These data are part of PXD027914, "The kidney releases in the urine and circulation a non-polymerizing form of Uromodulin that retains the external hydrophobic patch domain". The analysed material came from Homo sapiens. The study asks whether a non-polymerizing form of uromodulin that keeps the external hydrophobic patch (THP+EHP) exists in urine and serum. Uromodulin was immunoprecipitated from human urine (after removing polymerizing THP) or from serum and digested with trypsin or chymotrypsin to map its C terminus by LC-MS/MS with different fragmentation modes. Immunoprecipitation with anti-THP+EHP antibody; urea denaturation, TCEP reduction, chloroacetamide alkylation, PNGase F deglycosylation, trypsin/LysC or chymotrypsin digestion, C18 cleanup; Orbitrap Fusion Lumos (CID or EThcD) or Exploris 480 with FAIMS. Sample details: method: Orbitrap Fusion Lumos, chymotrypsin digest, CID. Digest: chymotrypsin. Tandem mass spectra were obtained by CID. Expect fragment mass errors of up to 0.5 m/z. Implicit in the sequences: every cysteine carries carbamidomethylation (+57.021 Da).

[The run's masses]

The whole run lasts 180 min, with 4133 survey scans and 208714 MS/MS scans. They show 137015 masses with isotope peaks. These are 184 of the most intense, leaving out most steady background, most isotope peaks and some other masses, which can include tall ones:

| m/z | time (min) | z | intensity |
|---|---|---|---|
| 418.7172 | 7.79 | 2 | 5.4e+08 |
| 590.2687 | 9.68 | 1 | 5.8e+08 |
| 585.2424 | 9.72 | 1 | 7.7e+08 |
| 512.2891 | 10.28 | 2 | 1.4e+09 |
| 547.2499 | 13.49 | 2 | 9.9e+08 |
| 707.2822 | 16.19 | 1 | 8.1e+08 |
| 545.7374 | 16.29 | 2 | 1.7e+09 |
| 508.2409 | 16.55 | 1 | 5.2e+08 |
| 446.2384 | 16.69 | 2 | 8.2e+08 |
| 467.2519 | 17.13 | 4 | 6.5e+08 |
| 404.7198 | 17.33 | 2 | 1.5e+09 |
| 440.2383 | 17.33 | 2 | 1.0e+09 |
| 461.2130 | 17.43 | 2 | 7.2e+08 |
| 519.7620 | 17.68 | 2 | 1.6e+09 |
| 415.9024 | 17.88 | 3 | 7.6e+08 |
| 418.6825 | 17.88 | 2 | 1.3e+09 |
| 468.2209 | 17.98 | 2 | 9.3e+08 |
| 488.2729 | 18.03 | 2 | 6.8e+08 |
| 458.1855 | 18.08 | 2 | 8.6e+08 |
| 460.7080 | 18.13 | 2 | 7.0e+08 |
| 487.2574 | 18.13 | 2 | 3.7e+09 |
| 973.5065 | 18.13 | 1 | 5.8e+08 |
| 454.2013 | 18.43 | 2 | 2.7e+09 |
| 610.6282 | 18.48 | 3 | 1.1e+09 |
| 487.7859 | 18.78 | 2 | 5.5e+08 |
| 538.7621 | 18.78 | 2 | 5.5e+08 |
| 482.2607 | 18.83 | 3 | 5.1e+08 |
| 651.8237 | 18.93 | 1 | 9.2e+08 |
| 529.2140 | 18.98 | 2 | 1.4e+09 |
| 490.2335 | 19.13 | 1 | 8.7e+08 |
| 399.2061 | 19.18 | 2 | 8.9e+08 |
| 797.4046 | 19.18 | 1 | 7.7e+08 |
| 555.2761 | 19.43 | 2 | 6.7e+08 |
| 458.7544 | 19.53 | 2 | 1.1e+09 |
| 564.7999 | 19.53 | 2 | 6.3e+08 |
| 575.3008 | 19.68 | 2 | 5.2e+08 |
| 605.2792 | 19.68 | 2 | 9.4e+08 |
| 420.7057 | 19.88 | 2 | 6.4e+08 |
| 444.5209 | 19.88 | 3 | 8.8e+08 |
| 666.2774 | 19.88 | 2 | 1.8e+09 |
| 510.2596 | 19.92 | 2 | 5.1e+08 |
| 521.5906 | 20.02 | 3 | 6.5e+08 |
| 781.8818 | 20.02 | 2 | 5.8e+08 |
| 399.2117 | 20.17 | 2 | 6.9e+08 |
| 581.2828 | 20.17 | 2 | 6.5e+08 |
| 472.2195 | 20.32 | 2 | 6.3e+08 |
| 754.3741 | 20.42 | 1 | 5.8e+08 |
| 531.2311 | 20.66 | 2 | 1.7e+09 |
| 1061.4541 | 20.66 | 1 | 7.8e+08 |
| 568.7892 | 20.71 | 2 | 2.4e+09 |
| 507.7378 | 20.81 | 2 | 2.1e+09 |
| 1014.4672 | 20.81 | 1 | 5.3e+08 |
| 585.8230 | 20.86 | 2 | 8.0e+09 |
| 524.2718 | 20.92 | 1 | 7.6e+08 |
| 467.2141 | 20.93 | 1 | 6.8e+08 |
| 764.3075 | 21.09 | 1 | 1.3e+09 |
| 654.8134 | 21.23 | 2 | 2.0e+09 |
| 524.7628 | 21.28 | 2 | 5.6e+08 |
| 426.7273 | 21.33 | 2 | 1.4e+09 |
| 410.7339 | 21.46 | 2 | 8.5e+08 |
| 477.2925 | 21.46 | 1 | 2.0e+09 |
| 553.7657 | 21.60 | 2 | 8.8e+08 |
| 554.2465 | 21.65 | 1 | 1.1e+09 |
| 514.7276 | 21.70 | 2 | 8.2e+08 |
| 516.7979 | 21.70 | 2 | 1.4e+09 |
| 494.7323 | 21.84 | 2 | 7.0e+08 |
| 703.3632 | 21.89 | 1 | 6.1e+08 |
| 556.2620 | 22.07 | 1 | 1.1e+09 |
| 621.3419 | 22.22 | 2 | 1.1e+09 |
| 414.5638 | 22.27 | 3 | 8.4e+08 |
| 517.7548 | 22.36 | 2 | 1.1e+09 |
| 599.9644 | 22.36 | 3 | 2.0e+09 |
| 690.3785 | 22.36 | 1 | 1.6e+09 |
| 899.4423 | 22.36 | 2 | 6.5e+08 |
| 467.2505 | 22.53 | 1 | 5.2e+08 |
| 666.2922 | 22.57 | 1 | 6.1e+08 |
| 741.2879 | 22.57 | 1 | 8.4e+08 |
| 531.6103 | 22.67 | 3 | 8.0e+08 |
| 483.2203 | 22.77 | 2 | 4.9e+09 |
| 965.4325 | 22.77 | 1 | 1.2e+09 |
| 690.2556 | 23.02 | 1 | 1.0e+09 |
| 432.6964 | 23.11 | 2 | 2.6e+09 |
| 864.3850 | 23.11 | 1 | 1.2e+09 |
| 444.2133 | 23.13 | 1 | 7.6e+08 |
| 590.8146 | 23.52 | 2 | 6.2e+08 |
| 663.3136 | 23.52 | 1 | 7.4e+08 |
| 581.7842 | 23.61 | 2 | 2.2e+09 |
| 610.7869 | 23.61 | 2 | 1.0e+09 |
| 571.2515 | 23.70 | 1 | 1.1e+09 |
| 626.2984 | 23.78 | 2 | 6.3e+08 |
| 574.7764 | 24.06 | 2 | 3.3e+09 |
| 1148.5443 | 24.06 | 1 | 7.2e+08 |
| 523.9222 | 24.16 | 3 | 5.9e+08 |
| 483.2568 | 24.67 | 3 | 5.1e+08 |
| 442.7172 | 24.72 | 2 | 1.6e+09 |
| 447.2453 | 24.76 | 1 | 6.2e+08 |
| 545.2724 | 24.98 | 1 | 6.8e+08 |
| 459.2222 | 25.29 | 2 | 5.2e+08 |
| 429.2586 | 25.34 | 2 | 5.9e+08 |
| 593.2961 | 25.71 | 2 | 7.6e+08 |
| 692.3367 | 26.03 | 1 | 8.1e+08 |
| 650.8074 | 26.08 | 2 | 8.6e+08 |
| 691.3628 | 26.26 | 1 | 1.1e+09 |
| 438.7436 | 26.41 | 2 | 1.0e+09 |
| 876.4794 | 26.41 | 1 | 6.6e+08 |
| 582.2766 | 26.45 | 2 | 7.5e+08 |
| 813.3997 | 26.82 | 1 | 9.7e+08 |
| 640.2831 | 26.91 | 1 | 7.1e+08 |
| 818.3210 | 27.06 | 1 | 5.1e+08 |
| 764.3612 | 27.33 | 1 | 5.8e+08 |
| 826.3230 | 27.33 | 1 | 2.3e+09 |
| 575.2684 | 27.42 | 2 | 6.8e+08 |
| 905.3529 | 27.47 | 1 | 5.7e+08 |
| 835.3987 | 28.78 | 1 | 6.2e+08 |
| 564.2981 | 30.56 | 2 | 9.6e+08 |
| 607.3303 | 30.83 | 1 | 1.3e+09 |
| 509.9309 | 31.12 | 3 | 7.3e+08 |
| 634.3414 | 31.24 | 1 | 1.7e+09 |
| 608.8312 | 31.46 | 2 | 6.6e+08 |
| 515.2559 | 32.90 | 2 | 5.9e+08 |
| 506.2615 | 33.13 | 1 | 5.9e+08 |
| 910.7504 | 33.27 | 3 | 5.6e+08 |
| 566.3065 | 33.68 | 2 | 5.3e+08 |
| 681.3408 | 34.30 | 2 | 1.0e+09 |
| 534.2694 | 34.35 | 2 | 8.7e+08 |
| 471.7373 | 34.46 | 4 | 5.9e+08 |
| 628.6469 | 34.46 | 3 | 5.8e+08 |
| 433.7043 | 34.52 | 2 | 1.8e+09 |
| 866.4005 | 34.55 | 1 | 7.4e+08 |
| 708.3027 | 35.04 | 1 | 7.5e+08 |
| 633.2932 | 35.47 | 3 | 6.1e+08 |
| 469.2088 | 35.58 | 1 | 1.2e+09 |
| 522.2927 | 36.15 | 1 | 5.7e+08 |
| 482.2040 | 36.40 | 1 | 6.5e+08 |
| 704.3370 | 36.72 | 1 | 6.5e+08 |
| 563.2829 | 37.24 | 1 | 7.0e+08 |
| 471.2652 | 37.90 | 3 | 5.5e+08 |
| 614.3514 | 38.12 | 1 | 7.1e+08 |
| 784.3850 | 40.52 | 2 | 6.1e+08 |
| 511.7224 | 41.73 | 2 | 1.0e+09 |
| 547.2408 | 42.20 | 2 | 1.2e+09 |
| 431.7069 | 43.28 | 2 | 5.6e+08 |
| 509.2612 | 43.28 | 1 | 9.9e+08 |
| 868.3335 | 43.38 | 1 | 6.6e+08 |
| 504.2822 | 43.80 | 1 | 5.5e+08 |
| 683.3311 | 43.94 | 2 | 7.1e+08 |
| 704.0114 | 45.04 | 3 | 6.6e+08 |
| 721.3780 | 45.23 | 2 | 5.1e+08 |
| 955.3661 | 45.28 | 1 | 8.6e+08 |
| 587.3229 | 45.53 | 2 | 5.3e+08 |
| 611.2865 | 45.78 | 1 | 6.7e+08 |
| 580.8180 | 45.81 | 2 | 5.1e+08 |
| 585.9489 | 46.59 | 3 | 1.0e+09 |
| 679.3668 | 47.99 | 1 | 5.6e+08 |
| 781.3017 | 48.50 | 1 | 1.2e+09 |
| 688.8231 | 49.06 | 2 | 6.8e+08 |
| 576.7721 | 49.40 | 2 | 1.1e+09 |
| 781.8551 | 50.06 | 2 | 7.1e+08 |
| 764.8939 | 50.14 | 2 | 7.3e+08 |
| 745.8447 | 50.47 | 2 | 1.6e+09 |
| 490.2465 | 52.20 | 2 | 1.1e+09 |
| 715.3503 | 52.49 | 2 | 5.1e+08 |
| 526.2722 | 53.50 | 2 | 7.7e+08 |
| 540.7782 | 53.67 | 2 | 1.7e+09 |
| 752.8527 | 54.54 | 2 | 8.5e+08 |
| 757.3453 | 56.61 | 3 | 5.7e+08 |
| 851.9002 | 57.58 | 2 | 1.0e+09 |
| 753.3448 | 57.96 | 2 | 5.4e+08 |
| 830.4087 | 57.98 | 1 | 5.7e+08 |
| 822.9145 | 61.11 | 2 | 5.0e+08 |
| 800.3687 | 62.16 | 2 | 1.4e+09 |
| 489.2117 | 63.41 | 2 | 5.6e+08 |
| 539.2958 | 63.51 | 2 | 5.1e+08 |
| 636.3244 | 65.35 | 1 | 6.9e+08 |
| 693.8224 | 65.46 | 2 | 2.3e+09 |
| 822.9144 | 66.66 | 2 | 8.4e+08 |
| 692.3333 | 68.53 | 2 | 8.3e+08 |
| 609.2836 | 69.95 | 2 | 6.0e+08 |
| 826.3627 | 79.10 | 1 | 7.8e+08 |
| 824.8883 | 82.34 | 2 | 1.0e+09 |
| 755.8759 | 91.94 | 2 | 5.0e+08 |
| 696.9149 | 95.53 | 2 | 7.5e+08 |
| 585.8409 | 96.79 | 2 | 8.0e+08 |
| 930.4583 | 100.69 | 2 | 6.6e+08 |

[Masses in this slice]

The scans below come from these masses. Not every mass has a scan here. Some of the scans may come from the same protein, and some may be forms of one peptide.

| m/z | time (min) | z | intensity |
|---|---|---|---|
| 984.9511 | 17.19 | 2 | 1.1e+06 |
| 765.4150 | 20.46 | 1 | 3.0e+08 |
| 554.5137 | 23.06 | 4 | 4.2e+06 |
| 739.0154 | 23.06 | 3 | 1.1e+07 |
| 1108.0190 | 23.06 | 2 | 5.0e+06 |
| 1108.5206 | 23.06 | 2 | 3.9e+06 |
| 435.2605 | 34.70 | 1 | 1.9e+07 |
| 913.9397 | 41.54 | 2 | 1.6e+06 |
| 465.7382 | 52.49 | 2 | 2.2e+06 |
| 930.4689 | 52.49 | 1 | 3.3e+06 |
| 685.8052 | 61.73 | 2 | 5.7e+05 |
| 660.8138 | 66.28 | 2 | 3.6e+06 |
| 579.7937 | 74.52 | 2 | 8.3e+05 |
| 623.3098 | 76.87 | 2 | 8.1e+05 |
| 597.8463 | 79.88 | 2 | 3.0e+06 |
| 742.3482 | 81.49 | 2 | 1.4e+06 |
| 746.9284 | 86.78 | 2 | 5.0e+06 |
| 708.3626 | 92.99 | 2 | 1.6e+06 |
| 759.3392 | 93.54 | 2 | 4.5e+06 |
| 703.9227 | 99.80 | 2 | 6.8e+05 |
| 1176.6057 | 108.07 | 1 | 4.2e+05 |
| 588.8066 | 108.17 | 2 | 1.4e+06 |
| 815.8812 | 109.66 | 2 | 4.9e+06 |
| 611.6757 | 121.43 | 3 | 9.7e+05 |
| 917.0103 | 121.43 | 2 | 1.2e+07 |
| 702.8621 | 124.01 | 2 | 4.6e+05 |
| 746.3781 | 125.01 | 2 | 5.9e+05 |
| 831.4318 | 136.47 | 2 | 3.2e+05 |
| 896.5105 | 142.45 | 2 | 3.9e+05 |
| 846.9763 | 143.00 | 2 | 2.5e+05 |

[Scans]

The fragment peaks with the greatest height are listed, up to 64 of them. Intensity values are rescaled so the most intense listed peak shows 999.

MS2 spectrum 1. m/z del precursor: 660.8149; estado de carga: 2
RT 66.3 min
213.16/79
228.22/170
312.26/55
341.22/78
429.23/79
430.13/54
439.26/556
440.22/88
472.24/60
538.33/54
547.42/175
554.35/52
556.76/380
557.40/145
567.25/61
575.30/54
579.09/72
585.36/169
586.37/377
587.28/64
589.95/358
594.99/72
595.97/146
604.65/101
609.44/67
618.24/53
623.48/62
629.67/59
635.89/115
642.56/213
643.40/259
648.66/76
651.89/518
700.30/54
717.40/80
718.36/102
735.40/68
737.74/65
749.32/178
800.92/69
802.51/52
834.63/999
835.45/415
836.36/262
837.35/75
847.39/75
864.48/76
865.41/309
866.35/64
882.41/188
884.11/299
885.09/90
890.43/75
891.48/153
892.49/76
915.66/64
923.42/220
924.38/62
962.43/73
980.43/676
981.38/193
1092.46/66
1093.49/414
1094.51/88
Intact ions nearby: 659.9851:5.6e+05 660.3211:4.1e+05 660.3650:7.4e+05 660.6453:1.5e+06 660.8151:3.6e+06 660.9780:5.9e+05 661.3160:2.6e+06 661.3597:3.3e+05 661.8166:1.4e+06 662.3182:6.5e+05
Matched peaks:
* 213.16 = y2
* 439.26 = y4
* 586.37 = y5
* 749.32 = y6
* 836.36 = y7
* 923.42 = y8
* 980.43 = y9
* 1093.49 = y10
* 547.42 = y10^2+
* 228.22 = b2
* 341.22 = b3
* 735.40 = b7
* 882.41 = b8
* 554.35 = b6-H2O
* 717.40 = b7-H2O
* 718.36 = b7-NH3
* 864.48 = b8-H2O
* 865.41 = b8-NH3
* 651.89 = precursor-H2O^2+
* 440.22 = y4 iso1
* 587.28 = y5 iso1
* 837.35 = y7 iso1
* 866.35 = b8-NH3 iso1
* 924.38 = y8 iso1
* 981.38 = y9 iso1
* 1094.51 = y10 iso1
Peptide call: INIGSSYFPEHG (99%)

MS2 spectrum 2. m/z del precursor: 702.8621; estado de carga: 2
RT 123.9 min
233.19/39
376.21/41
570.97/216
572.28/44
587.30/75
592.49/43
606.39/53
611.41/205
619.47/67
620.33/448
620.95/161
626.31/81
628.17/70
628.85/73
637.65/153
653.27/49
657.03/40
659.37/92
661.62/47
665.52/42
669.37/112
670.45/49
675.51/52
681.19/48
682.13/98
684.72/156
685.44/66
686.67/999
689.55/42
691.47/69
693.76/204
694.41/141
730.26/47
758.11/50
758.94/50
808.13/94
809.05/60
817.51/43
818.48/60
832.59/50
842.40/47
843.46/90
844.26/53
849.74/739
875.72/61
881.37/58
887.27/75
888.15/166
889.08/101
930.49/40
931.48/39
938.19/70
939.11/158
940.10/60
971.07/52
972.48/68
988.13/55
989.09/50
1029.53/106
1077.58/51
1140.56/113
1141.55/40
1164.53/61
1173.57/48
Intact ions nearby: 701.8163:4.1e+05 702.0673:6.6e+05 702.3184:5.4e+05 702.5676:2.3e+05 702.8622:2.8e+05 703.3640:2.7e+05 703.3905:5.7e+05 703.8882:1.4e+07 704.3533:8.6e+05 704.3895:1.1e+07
Matched peaks:
* 818.48 = y8
* 972.48 = y10
* 1029.53 = y11
* 376.21 = b3
* 587.30 = b6
* 842.40 = b9
* 1140.56 = b12
* 881.37 = b10-H2O
* 693.76 = precursor-H2O^2+
* 1141.55 = b12 iso1
Peptide call: VEFGPGPGTGQLVF (90%)

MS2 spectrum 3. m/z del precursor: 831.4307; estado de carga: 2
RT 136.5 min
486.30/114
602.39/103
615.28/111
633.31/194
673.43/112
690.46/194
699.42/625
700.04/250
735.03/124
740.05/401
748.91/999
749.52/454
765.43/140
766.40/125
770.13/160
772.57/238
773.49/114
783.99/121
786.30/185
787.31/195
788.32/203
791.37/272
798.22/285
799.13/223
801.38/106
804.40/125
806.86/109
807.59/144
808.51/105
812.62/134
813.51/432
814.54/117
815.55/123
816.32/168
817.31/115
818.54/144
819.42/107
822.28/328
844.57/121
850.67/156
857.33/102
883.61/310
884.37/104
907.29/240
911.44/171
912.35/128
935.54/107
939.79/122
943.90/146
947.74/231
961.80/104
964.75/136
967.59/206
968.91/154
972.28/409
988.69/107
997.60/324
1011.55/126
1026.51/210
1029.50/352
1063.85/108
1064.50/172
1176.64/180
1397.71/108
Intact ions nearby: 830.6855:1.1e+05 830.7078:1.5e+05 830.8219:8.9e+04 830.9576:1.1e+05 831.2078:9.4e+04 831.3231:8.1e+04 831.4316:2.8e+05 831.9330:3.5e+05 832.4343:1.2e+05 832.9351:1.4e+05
Compared with scan 2, the neutral mass is about 257.14 Da heavier. The peaks in common include that scan's y8, y10 and y11. Moved by the same mass: scan 2's b3 to 633.31 (b6 here), b6 to 844.57 (b9 here), b12 to 1397.71 (b15 here).
Matched peaks:
* 818.54 = y8
* 972.28 = y10
* 1029.50 = y11
* 1176.64 = y12
* 486.30 = b5
* 633.31 = b6
* 690.46 = b7
* 787.31 = b8
* 844.57 = b9
* 1397.71 = b15
* 801.38 = y8-NH3
* 1011.55 = y11-H2O
* 615.28 = b6-H2O
* 822.28 = precursor-H2O^2+
Peptide call: AVSVEFGPGPGTGQLVF (90%)

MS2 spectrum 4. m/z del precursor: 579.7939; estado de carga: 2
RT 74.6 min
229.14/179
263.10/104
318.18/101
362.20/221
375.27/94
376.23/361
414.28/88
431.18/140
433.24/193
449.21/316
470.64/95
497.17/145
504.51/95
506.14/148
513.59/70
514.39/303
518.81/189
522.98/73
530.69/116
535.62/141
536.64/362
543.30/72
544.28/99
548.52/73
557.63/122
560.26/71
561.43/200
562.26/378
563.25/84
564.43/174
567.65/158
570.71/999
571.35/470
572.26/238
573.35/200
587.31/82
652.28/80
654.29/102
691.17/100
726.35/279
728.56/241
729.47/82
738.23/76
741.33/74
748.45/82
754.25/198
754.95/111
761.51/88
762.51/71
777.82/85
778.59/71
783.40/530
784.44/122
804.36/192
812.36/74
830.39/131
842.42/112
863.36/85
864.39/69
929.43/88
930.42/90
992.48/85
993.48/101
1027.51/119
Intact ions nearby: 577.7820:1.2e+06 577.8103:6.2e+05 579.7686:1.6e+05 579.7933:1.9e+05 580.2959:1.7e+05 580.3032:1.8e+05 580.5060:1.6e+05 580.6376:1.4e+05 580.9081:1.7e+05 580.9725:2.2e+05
Compared with scan 2, the neutral mass is about 246.14 Da lighter. Shared peaks include that scan's b3, b6 and b9. Shifted by that mass: that scan's y10 to 726.35 (y8 here), y11 to 783.40 (y9 here).
Matched peaks:
* 726.35 = y8
* 783.40 = y9
* 930.42 = y10
* 229.14 = b2
* 376.23 = b3
* 433.24 = b4
* 587.31 = b6
* 741.33 = b8
* 842.42 = b9
* 1027.51 = b11
* 570.71 = precursor-H2O^2+
* 784.44 = y9 iso1
Peptide call: VEFGPGPGTGQL (99%)

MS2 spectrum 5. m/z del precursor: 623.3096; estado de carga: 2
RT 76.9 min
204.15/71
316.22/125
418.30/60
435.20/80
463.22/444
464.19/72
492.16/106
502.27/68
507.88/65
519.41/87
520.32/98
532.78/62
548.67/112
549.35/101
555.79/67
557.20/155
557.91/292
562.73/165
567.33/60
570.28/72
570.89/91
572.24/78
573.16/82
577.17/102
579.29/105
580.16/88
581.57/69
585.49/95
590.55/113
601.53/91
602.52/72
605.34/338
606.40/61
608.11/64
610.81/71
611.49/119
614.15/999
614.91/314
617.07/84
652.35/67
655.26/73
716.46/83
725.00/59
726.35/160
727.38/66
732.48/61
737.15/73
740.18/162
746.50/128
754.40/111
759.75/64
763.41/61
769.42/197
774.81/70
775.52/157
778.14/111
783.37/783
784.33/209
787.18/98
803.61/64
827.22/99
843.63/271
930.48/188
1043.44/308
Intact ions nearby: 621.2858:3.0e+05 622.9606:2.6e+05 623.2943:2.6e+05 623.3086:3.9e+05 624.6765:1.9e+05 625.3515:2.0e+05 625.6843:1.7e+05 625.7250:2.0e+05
Against scan 4, the neutral mass is about 87.03 Da heavier. Shared peaks include scan 4's y8, y9 and y10. Moved by the same mass: scan 4's b2 to 316.22 (b3 here), b3 to 463.22 (b4 here), b4 to 520.32 (b5 here).
Matched peaks:
* 418.30 = y4
* 572.24 = y6
* 726.35 = y8
* 783.37 = y9
* 930.48 = y10
* 316.22 = b3
* 463.22 = b4
* 520.32 = b5
* 502.27 = b5-H2O
* 435.20 = a4
* 492.16 = a5
* 614.15 = precursor-H2O^2+
* 464.19 = b4 iso1
* 727.38 = y8 iso1
* 784.33 = y9 iso1
Peptide call: SVEFGPGPGTGQL (99%)

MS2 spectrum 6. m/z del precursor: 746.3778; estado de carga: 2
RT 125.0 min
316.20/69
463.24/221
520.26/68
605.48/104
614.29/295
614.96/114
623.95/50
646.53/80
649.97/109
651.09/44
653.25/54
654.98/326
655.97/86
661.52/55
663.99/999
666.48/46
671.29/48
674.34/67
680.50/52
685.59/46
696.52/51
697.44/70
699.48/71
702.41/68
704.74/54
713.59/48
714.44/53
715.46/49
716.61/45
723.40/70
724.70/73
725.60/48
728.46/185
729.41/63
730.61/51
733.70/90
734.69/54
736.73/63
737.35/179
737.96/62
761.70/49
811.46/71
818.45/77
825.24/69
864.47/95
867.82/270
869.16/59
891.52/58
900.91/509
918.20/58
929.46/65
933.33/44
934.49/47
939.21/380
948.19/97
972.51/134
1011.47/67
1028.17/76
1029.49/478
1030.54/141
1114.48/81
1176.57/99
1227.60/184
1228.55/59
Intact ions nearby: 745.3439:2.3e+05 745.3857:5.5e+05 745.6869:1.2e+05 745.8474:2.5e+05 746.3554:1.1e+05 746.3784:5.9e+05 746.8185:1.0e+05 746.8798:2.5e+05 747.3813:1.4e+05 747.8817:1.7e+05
Against scan 2, the neutral mass is about 87.03 Da heavier. Shared peaks include that scan's y8, y10 and y11. Shifted by that mass: that scan's b3 to 463.24 (b4 here), b6 to 674.34 (b7 here), b9 to 929.46 (b10 here), b12 to 1227.60 (b13 here).
Matched peaks:
* 818.45 = y8
* 972.51 = y10
* 1029.49 = y11
* 1176.57 = y12
* 316.20 = b3
* 463.24 = b4
* 520.26 = b5
* 674.34 = b7
* 929.46 = b10
* 1114.48 = b12
* 1227.60 = b13
* 1011.47 = y11-H2O
* 737.35 = precursor-H2O^2+
* 1030.54 = y11 iso1
* 1228.55 = b13 iso1
Peptide call: SVEFGPGPGTGQLVF (99%)

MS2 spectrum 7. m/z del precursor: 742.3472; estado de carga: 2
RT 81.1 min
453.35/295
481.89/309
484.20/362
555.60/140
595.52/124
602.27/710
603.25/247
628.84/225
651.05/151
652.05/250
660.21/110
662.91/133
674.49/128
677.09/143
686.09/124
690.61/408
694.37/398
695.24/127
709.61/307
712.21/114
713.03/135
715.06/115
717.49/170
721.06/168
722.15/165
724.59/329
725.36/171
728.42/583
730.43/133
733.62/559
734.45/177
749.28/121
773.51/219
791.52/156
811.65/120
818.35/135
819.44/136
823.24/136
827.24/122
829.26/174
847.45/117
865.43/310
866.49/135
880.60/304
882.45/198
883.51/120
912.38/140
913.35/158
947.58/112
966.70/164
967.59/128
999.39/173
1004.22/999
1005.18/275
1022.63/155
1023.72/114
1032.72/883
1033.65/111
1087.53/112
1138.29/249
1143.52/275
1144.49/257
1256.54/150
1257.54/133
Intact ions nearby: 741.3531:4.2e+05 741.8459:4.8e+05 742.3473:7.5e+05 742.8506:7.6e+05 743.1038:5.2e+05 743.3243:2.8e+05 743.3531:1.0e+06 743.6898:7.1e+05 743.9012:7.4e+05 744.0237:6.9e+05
Compared with scan 1, the neutral mass is about 163.06 Da heavier. Shared peaks include that scan's b8. Shifted by that mass: scan 1's y4 to 602.27 (y5 here), y5 to 749.28 (y6 here), y6 to 912.38 (y7 here), y7 to 999.39 (y8 here), y9 to 1143.52 (y10 here).
Matched peaks:
* 602.27 = y5
* 749.28 = y6
* 912.38 = y7
* 999.39 = y8
* 1143.52 = y10
* 1256.54 = y11
* 628.84 = y11^2+
* 686.09 = y12^2+
* 882.45 = b8
* 865.43 = b8-NH3
* 733.62 = precursor-H2O^2+
* 603.25 = y5 iso1
* 866.49 = b8-NH3 iso1
* 883.51 = b8 iso1
* 1257.54 = y11 iso1
Peptide call: INIGSSYFPEHGY (99%)

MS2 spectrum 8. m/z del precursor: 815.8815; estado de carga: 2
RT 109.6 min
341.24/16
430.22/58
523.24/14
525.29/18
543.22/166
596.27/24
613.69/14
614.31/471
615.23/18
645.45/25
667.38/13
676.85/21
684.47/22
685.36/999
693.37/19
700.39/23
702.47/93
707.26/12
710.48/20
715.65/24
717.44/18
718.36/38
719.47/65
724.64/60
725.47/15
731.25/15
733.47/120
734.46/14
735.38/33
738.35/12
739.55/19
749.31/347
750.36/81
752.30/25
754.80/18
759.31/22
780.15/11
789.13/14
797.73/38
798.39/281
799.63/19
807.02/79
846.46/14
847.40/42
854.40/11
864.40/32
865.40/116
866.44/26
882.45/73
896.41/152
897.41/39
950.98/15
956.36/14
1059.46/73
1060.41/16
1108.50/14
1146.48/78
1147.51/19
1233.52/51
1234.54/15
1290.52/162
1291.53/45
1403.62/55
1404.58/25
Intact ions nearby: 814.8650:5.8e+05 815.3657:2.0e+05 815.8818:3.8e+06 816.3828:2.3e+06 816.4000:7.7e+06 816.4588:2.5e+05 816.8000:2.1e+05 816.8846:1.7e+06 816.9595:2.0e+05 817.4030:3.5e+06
Compared with scan 7, this peptide measures about 147.07 Da heavier. The peaks in common include scan 7's b8. Moved by the same mass: scan 7's y5 to 749.31 (y6 here), y6 to 896.41 (y7 here), y7 to 1059.46 (y8 here), y8 to 1146.48 (y9 here), y10 to 1290.52 (y11 here).
Matched peaks:
* 523.24 = y4
* 749.31 = y6
* 896.41 = y7
* 1059.46 = y8
* 1146.48 = y9
* 1233.52 = y10
* 1290.52 = y11
* 1403.62 = y12
* 702.47 = y12^2+
* 759.31 = y13^2+
* 735.38 = b7
* 882.45 = b8
* 1108.50 = b10
* 733.47 = b13^2+
* 718.36 = b7-NH3
* 864.40 = b8-H2O
* 865.40 = b8-NH3
* 614.31 = b11-H2O^2+
* 807.02 = precursor-H2O^2+
* 750.36 = y6 iso1
* 866.44 = b8-NH3 iso1
* 897.41 = y7 iso1
* 1060.41 = y8 iso1
* 1147.51 = y9 iso1
* 1234.54 = y10 iso1
* 1291.53 = y11 iso1
* 1404.58 = y12 iso1
Peptide call: INIGSSYFPEHGYF (99%)

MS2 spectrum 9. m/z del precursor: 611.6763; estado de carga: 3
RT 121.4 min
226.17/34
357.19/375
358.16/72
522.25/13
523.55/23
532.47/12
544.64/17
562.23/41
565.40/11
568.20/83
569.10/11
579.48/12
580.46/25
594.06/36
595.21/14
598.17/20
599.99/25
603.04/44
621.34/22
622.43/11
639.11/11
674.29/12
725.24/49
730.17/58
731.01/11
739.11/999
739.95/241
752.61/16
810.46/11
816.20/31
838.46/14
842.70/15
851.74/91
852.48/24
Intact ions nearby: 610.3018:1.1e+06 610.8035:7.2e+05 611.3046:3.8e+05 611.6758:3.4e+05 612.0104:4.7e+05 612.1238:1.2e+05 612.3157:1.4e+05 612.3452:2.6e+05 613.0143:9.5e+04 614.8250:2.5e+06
Matched peaks:
* 357.19 = y4
* 598.17 = y12^2+
* 852.48 = y17^2+
* 739.11 = b14^2+
* 816.20 = b16^2+
* 851.74 = b17^2+
* 621.34 = b6-H2O
* 358.16 = y4 iso1
* 622.43 = b6-H2O iso1
Peptide call: EAEPLVDIRVTGPVPGAL (90%)

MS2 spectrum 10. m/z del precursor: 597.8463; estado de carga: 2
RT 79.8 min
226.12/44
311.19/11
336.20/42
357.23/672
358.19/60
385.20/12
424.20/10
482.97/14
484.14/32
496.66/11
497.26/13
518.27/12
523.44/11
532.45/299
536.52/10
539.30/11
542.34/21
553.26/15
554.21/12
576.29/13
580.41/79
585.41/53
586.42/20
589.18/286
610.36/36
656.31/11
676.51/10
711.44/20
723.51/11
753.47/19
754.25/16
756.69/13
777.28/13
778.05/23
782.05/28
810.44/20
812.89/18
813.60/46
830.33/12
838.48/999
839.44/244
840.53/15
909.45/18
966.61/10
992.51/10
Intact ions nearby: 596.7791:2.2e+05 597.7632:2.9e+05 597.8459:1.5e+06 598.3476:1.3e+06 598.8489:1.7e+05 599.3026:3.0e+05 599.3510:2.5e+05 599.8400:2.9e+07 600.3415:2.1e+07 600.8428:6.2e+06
Matched peaks:
* 610.36 = y7
* 585.41 = b5
* 838.48 = b8
* 532.45 = b11^2+
* 357.23 = y4 or a3
* 589.18 = precursor-H2O^2+
* 586.42 = b5 iso1
* 839.44 = b8 iso1
Peptide call: DIRVTGPVPGAL (99%)

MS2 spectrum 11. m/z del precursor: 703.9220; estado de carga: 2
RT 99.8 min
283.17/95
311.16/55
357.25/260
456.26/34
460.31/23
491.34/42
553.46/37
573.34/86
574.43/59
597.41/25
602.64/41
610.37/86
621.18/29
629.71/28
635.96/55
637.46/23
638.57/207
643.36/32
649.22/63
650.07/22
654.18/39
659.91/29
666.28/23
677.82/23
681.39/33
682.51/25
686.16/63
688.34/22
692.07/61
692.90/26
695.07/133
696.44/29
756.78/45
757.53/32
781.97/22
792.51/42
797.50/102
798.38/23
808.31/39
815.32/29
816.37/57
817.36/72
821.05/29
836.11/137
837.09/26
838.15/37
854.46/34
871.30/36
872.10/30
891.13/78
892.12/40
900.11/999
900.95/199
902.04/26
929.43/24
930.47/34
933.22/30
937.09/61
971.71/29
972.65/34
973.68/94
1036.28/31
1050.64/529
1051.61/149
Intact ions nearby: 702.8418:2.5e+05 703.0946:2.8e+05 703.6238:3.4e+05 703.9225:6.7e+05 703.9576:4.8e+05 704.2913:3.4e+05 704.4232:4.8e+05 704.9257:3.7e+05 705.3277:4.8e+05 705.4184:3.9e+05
Compared with scan 10, the neutral mass is about 212.15 Da heavier. Recurring here: that scan's y7. Moved by the same mass: scan 10's b5 to 797.50 (b7 here), b8 to 1050.64 (b10 here).
Matched peaks:
* 357.25 = y4
* 456.26 = y5
* 553.46 = y6
* 610.37 = y7
* 597.41 = b5
* 696.44 = b6
* 797.50 = b7
* 854.46 = b8
* 1050.64 = b10
* 792.51 = y9-H2O
* 638.57 = b13^2+ or y13-H2O^2+
* 695.07 = precursor-H2O^2+
* 798.38 = b7 iso1
* 1051.61 = b10 iso1
Peptide call: LVDIRVTGPVPGAL (99%)

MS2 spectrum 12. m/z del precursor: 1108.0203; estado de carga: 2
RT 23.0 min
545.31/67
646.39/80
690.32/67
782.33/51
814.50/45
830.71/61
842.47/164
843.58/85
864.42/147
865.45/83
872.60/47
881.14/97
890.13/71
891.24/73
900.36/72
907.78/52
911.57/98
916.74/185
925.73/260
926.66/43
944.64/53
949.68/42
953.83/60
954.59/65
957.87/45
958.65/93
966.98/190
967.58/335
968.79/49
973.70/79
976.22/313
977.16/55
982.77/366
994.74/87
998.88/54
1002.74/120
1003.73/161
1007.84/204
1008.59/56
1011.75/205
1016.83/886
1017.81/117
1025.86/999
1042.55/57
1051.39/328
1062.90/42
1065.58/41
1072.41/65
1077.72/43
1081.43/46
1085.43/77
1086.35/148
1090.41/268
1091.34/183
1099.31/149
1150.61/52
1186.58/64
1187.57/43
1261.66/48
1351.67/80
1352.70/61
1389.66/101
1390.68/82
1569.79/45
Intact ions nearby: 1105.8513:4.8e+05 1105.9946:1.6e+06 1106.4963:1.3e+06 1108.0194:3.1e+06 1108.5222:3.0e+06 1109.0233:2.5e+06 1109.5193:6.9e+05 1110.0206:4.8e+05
Matched peaks:
* 954.59 = y10
* 1011.75 = y11
* 1569.79 = y16
* 982.77 = y19^2+
* 1051.39 = y20^2+
* 545.31 = b5
* 646.39 = b6
* 842.47 = b8
* 1002.74 = b9
* 1261.66 = b12
* 1389.66 = b13
* 925.73 = b19^2+
* 976.22 = b20^2+
* 1025.86 = b21^2+
* 1186.58 = b11-H2O
* 1016.83 = b21-H2O^2+
* 814.50 = a8
* 1099.31 = precursor-H2O^2+
* 843.58 = b8 iso1
* 1390.68 = b13 iso1
Peptide call: GGHHRTPVCTTGQGSGSTATVF (99%)

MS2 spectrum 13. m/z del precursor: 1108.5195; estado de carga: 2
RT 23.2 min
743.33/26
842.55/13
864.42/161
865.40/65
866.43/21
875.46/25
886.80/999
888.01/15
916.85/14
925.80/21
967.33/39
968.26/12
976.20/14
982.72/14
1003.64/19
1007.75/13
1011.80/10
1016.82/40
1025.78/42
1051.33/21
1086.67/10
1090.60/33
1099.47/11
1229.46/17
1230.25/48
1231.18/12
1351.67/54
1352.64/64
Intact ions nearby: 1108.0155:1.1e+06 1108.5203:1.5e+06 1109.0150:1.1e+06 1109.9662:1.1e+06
Matched peaks:
* 1051.33 = y20^2+
* 743.33 = b7
Peptide call: GGHHRTPVCTTGQGSGSTATVF picked at isotope +1 (90%)

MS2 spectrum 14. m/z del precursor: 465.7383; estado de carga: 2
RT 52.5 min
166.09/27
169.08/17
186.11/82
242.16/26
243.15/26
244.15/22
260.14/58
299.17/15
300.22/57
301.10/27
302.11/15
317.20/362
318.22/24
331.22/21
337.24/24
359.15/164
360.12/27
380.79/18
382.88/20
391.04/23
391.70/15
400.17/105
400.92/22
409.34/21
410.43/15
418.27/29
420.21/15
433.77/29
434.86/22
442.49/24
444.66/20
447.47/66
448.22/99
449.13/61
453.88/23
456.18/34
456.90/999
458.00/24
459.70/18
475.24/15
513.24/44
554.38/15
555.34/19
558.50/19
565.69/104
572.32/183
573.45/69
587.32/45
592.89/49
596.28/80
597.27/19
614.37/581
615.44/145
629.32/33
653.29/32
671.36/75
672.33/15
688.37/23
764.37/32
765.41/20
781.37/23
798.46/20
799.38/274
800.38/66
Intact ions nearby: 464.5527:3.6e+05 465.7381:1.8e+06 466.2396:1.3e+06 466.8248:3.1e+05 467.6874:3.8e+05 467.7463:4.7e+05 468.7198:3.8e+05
Compared with scan 4, the neutral mass is about 228.11 Da lighter. Shifted by that mass: scan 4's b6 to 359.15 (b4 here), b8 to 513.24 (b6 here), b9 to 614.37 (b7 here), b11 to 799.38 (b9 here).
Matched peaks:
* 260.14 = y2
* 317.20 = y3
* 418.27 = y4
* 572.32 = y6
* 629.32 = y7
* 359.15 = b4
* 456.18 = b5
* 513.24 = b6
* 614.37 = b7
* 671.36 = b8
* 799.38 = b9
* 242.16 = y2-H2O
* 300.22 = y3-NH3
* 400.17 = y4-H2O
* 596.28 = b7-H2O
* 653.29 = b8-H2O
* 781.37 = b9-H2O
* 331.22 = a4
* 456.90 = precursor-H2O^2+
* 360.12 = b4 iso1
* 573.45 = y6 iso1
* 597.27 = b7-H2O iso1
* 615.44 = b7 iso1
* 672.33 = b8 iso1
* 800.38 = b9 iso1
Peptide call: FGPGPGTGQL (99%)

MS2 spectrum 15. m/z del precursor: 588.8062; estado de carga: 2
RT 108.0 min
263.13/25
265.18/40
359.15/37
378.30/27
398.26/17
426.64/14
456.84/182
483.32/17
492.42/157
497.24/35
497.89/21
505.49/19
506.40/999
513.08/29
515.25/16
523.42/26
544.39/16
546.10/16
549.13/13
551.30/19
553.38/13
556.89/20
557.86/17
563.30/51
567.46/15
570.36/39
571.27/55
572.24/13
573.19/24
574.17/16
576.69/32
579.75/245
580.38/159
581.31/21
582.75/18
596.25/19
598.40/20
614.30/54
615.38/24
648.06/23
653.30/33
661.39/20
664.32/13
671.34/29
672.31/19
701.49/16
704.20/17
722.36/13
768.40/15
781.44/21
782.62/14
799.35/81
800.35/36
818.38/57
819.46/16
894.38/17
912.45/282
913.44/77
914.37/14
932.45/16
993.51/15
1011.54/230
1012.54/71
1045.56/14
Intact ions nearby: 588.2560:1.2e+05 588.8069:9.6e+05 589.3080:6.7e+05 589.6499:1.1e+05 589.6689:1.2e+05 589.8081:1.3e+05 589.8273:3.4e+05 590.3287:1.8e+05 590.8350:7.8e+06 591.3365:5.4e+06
Relative to scan 2, this peptide measures about 228.11 Da lighter. Shared peaks include that scan's y8. Moved by the same mass: scan 2's b6 to 359.15 (b4 here), b9 to 614.30 (b7 here), b12 to 912.45 (b10 here).
Matched peaks:
* 265.18 = y2
* 378.30 = y3
* 506.40 = y4
* 563.30 = y5
* 818.38 = y8
* 359.15 = b4
* 614.30 = b7
* 671.34 = b8
* 799.35 = b9
* 912.45 = b10
* 1011.54 = b11
* 653.30 = b8-H2O
* 781.44 = b9-H2O
* 579.75 = precursor-H2O^2+
* 615.38 = b7 iso1
* 819.46 = y8 iso1
* 913.44 = b10 iso1
Peptide call: FGPGPGTGQLVF (99%)

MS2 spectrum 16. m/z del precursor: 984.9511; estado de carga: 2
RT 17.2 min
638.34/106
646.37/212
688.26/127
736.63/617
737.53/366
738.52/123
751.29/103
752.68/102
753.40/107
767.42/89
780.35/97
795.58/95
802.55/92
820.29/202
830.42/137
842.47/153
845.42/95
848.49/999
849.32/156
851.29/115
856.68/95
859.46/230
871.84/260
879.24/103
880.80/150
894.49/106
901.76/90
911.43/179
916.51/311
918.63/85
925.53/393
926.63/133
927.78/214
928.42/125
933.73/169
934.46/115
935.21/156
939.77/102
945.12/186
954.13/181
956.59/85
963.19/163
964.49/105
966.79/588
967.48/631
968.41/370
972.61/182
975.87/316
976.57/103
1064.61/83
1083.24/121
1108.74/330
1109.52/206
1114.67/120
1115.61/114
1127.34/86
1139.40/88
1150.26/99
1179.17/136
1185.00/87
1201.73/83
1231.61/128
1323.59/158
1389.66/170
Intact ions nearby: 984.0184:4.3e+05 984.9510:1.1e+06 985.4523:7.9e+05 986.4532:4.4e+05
Against scan 12, the neutral mass is about 246.14 Da lighter. The peaks in common include scan 12's b6, b8, b13 and b19^2+. Moved by the same mass, divided by the ion's charge: scan 12's y16 to 1323.59 (y14 here), y19^2+ to 859.46 (y17^2+ here).
Matched peaks:
* 967.48 = y11
* 1127.34 = y12
* 1323.59 = y14
* 859.46 = y17^2+
* 956.59 = y19^2+
* 646.37 = b6
* 842.47 = b8
* 1389.66 = b13
* 925.53 = b19^2+
* 975.87 = precursor-H2O^2+
* 968.41 = y11 iso1
Peptide call: GGHHRTPVCTTGQGSGSTAT (99%)

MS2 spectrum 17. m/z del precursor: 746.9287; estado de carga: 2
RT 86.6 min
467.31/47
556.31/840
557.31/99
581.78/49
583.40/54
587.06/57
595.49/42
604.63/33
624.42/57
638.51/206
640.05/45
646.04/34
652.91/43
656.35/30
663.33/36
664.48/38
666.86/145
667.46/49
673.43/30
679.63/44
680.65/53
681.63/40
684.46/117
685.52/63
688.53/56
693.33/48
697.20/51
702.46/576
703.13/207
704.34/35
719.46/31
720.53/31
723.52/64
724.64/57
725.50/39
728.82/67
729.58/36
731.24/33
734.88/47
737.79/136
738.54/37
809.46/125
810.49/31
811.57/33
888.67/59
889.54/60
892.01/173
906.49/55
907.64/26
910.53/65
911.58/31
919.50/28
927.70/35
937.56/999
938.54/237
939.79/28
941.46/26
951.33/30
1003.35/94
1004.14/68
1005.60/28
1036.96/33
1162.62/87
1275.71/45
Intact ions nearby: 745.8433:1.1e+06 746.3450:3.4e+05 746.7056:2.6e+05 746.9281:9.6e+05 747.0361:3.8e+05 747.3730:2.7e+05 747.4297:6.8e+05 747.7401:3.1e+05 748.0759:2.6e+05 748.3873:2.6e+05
Matched peaks:
* 556.31 = y7
* 809.46 = y10
* 910.53 = y11
* 583.40 = b5
* 684.46 = b6
* 937.56 = b9
* 1162.62 = b12
* 1275.71 = b13
* 638.51 = b13^2+
* 666.86 = b14^2+
* 702.46 = b15^2+
* 467.31 = b4-NH3
* 667.46 = b6-NH3
* 723.52 = b7-H2O
* 919.50 = b9-H2O
* 656.35 = a6
* 737.79 = precursor-H2O^2+
* 557.31 = y7 iso1
* 685.52 = b6 iso1
* 911.58 = y11 iso1
* 938.54 = b9 iso1
Peptide call: VDIRVTGPVPGALGAA (99%)

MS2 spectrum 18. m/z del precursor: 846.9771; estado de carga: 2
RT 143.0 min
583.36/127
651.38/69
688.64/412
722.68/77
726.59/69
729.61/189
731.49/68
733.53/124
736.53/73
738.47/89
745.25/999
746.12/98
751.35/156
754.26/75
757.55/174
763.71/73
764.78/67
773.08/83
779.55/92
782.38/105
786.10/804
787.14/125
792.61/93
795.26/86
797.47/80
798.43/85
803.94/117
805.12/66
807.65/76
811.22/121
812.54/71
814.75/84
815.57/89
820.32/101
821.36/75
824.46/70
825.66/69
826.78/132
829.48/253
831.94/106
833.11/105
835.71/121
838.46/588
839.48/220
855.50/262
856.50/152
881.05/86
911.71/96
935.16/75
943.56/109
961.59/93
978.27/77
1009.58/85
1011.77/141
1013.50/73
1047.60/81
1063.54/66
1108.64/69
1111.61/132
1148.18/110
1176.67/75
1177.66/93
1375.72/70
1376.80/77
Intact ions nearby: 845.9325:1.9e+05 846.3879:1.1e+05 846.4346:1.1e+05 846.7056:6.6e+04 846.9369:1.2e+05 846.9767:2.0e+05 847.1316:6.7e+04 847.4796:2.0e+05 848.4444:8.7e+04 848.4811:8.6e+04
Matched peaks:
* 855.50 = y9
* 1108.64 = y12
* 1063.54 = b11
* 1176.67 = b12
* 1375.72 = b15
* 688.64 = b15^2+
* 745.25 = b16^2+
* 820.32 = b8-H2O
* 856.50 = y9 iso1
Peptide call: DIRVTGPVPGALGAALW (90%)

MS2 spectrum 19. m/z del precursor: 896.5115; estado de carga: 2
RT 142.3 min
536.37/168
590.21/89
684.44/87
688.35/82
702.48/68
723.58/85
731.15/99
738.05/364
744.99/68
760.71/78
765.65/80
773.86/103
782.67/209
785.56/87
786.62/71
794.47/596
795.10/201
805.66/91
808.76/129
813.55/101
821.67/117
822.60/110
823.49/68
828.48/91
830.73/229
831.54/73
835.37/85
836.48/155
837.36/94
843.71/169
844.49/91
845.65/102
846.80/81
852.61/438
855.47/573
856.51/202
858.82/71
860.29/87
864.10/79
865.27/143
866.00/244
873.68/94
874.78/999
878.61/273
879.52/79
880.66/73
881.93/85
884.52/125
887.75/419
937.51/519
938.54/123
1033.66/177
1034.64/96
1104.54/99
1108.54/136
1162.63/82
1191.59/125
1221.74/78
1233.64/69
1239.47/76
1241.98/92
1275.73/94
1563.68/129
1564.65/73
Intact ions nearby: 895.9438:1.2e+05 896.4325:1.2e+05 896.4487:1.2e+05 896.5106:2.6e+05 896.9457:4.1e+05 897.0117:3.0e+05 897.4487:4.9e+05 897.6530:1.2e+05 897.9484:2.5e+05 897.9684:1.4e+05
Compared with scan 18, this peptide measures about 99.07 Da heavier. The peaks in common include scan 18's y9 and y12. Moved by the same mass, divided by the ion's charge: that scan's b11 to 1162.63 (b12 here), b12 to 1275.73 (b13 here), b15^2+ to 738.05 (b16^2+ here), b16^2+ to 794.47 (b17^2+ here).
Matched peaks:
* 855.47 = y9
* 1108.54 = y12
* 684.44 = b6
* 937.51 = b9
* 1162.63 = b12
* 1275.73 = b13
* 702.48 = b15^2+
* 738.05 = b16^2+
* 794.47 = b17^2+
* 1191.59 = y13-H2O
* 887.75 = precursor-H2O^2+
* 856.51 = y9 iso1
* 938.54 = b9 iso1
Peptide call: VDIRVTGPVPGALGAALW (99%)

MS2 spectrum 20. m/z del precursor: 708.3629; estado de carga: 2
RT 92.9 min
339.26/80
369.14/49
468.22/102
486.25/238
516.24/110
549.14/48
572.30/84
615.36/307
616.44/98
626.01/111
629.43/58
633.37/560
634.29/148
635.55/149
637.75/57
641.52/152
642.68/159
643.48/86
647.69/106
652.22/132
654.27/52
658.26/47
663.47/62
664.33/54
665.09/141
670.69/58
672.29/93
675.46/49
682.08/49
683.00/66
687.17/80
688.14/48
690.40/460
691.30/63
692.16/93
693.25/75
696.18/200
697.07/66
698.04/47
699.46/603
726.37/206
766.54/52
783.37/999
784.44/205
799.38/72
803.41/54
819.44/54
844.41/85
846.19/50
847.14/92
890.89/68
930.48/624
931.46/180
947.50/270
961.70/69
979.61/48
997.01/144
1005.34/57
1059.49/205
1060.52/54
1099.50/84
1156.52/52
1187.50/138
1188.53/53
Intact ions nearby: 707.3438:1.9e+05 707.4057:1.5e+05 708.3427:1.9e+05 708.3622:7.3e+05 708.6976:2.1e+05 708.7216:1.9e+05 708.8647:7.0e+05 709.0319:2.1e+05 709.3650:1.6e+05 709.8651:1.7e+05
Compared with scan 5, the neutral mass is about 170.11 Da heavier. Shared peaks include scan 5's y6, y8, y9 and y10. Shifted by that mass: scan 5's b3 to 486.25 (b5 here), b4 to 633.37 (b6 here), b5 to 690.40 (b7 here).
Matched peaks:
* 572.30 = y6
* 629.43 = y7
* 726.37 = y8
* 783.37 = y9
* 930.48 = y10
* 1059.49 = y11
* 486.25 = b5
* 633.37 = b6
* 690.40 = b7
* 844.41 = b9
* 1099.50 = b12
* 1156.52 = b13
* 339.26 = b4-H2O
* 468.22 = b5-H2O
* 615.36 = b6-H2O
* 672.29 = b7-H2O
* 699.46 = precursor-H2O^2+
* 616.44 = b6-H2O iso1
* 634.29 = b6 iso1
* 691.30 = b7 iso1
* 784.44 = y9 iso1
* 931.46 = y10 iso1
* 1060.52 = y11 iso1
Peptide call: AVSVEFGPGPGTGQL (99%)

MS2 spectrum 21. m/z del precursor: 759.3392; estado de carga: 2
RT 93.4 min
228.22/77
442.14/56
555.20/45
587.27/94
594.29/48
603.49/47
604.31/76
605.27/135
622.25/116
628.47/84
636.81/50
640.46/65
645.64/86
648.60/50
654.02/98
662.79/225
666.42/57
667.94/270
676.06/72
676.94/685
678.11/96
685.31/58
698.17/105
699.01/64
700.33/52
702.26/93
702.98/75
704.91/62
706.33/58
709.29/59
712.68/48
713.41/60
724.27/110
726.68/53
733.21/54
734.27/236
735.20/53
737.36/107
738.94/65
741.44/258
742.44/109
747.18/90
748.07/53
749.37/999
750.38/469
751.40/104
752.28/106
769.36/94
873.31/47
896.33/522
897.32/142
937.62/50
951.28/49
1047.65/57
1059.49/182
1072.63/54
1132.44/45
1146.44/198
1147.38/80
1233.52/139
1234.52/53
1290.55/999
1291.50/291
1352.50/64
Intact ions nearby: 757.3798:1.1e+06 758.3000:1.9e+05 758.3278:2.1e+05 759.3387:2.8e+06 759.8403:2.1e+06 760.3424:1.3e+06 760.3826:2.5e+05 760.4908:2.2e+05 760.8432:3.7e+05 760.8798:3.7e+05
Relative to scan 8, the neutral mass is about 113.08 Da lighter. Shared peaks include scan 8's y6, y7, y8, y9, y10, y11 and y12^2+. Moved by the same mass, divided by the ion's charge: that scan's b7 to 622.25 (b6 here), b8 to 769.36 (b7 here), b13^2+ to 676.94 (b12^2+ here).
Matched peaks:
* 749.37 = y6
* 896.33 = y7
* 1059.49 = y8
* 1146.44 = y9
* 1233.52 = y10
* 1290.55 = y11
* 645.64 = y11^2+
* 702.26 = y12^2+
* 228.22 = b2
* 622.25 = b6
* 769.36 = b7
* 1132.44 = b10
* 1352.50 = b12
* 676.94 = b12^2+
* 636.81 = y11-H2O^2+
* 442.14 = b5-NH3
* 604.31 = b6-H2O
* 605.27 = b6-NH3
* 752.28 = b7-NH3
* 594.29 = a6
* 897.32 = y7 iso1
* 1147.38 = y9 iso1
* 1234.52 = y10 iso1
* 1291.50 = y11 iso1
Peptide call: NIGSSYFPEHGYF (99%)

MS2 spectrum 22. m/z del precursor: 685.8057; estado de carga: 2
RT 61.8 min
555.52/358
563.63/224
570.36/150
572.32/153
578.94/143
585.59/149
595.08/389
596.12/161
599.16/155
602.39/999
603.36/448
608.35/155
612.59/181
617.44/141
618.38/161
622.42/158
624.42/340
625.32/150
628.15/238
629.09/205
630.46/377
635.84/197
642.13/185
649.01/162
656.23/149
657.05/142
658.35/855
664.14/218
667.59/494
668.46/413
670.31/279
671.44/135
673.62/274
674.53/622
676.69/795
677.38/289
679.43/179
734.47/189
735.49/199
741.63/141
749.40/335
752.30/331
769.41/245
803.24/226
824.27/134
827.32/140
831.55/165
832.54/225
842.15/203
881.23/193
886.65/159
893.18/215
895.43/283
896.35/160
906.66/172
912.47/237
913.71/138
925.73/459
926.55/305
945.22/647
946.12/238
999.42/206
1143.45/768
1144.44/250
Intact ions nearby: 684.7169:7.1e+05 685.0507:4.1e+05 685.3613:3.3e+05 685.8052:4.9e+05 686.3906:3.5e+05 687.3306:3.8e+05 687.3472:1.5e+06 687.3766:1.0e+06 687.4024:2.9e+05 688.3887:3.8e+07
Compared with scan 7, the neutral mass is about 113.08 Da lighter. Recurring here: that scan's y5, y6, y7, y8 and y10. Moved by the same mass: that scan's b8 to 769.41 (b7 here).
Matched peaks:
* 602.39 = y5
* 749.40 = y6
* 912.47 = y7
* 999.42 = y8
* 1143.45 = y10
* 622.42 = b6
* 769.41 = b7
* 676.69 = precursor-H2O^2+
* 603.36 = y5 iso1
* 1144.44 = y10 iso1
Peptide call: NIGSSYFPEHGY (99%)

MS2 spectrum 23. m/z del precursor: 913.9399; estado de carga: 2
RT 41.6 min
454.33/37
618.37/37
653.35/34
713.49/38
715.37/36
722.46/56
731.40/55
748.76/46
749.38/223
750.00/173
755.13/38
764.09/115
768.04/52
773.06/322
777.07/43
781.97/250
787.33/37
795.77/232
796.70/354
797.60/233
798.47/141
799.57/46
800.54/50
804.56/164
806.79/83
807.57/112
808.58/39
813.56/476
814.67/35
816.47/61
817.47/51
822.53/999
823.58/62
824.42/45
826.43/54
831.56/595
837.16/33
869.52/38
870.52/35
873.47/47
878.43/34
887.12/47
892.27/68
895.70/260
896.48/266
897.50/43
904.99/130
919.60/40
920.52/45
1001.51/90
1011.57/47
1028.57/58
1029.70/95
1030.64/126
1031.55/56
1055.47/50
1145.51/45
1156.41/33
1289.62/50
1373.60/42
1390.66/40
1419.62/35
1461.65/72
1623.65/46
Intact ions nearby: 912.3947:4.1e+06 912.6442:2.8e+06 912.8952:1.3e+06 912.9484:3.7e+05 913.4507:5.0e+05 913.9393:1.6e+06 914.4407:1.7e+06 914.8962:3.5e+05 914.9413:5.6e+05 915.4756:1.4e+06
Against scan 12, the neutral mass is about 388.16 Da lighter. Recurring here: that scan's y11. Moved by the same mass, divided by the ion's charge: that scan's b8 to 454.33 (b4 here), b12 to 873.47 (b8 here), b13 to 1001.51 (b9 here), b20^2+ to 781.97 (b16^2+ here), b21^2+ to 831.56 (b17^2+ here).
Matched peaks:
* 826.43 = y9
* 1011.57 = y11
* 454.33 = b4
* 715.37 = b6
* 816.47 = b7
* 873.47 = b8
* 1001.51 = b9
* 1145.51 = b11
* 1289.62 = b13
* 1390.66 = b14
* 1461.65 = b15
* 781.97 = b16^2+
* 831.56 = b17^2+
* 773.06 = b16-H2O^2+
* 822.53 = b17-H2O^2+
* 904.99 = precursor-H2O^2+
Peptide call: RTPVCTTGQGSGSTATVF (99%)

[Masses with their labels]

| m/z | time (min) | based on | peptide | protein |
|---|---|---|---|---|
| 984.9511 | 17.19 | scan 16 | GGHHRTPVCTTGQGSGSTAT | MMRN2 |
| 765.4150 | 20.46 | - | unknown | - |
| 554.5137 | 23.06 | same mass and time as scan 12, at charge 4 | GGHHRTPVCTTGQGSGSTATVF | MMRN2 |
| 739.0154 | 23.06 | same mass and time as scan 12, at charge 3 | GGHHRTPVCTTGQGSGSTATVF | MMRN2 |
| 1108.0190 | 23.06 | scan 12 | GGHHRTPVCTTGQGSGSTATVF | MMRN2 |
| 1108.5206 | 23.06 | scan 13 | GGHHRTPVCTTGQGSGSTATVF picked at isotope +1 | MMRN2 |
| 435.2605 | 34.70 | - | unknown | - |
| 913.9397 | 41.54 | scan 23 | RTPVCTTGQGSGSTATVF | MMRN2 |
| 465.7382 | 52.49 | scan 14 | FGPGPGTGQL | MMRN2 |
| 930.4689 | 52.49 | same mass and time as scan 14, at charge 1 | FGPGPGTGQL | MMRN2 |
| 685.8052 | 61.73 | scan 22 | NIGSSYFPEHGY | MMRN2 |
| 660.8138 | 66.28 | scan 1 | INIGSSYFPEHG | MMRN2 |
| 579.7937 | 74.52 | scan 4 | VEFGPGPGTGQL | MMRN2 |
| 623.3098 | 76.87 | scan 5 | SVEFGPGPGTGQL | MMRN2 |
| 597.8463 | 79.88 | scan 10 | DIRVTGPVPGAL | MMRN2 |
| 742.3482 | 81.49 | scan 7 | INIGSSYFPEHGY | MMRN2 |
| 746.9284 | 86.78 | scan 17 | VDIRVTGPVPGALGAA | MMRN2 |
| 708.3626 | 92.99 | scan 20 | AVSVEFGPGPGTGQL | MMRN2 |
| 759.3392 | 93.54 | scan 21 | NIGSSYFPEHGYF | MMRN2 |
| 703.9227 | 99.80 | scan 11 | LVDIRVTGPVPGAL | MMRN2 |
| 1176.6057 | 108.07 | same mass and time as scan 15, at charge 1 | FGPGPGTGQLVF | MMRN2 |
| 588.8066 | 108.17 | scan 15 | FGPGPGTGQLVF | MMRN2 |
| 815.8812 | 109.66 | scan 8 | INIGSSYFPEHGYF | MMRN2 |
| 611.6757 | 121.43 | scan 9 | EAEPLVDIRVTGPVPGAL | MMRN2 |
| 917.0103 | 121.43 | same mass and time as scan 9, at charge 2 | EAEPLVDIRVTGPVPGAL | MMRN2 |
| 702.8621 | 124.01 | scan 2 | VEFGPGPGTGQLVF | MMRN2 |
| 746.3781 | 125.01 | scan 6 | SVEFGPGPGTGQLVF | MMRN2 |
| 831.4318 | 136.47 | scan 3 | AVSVEFGPGPGTGQLVF | MMRN2 |
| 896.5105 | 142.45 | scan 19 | VDIRVTGPVPGALGAALW | MMRN2 |
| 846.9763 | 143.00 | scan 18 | DIRVTGPVPGALGAALW | MMRN2 |

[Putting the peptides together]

- Scans 1, 2, 3, 4, 5, 6, 7, 8, 9, 10, 11, 12, 13, 14, 15, 16, 17, 18, 19, 20, 21, 22 and 23: 22 peptides of Multimerin-2 (MMRN2, Q9H8L6). These scans cover residues 798-820, 849-862 and 873-911 of its 949 residues.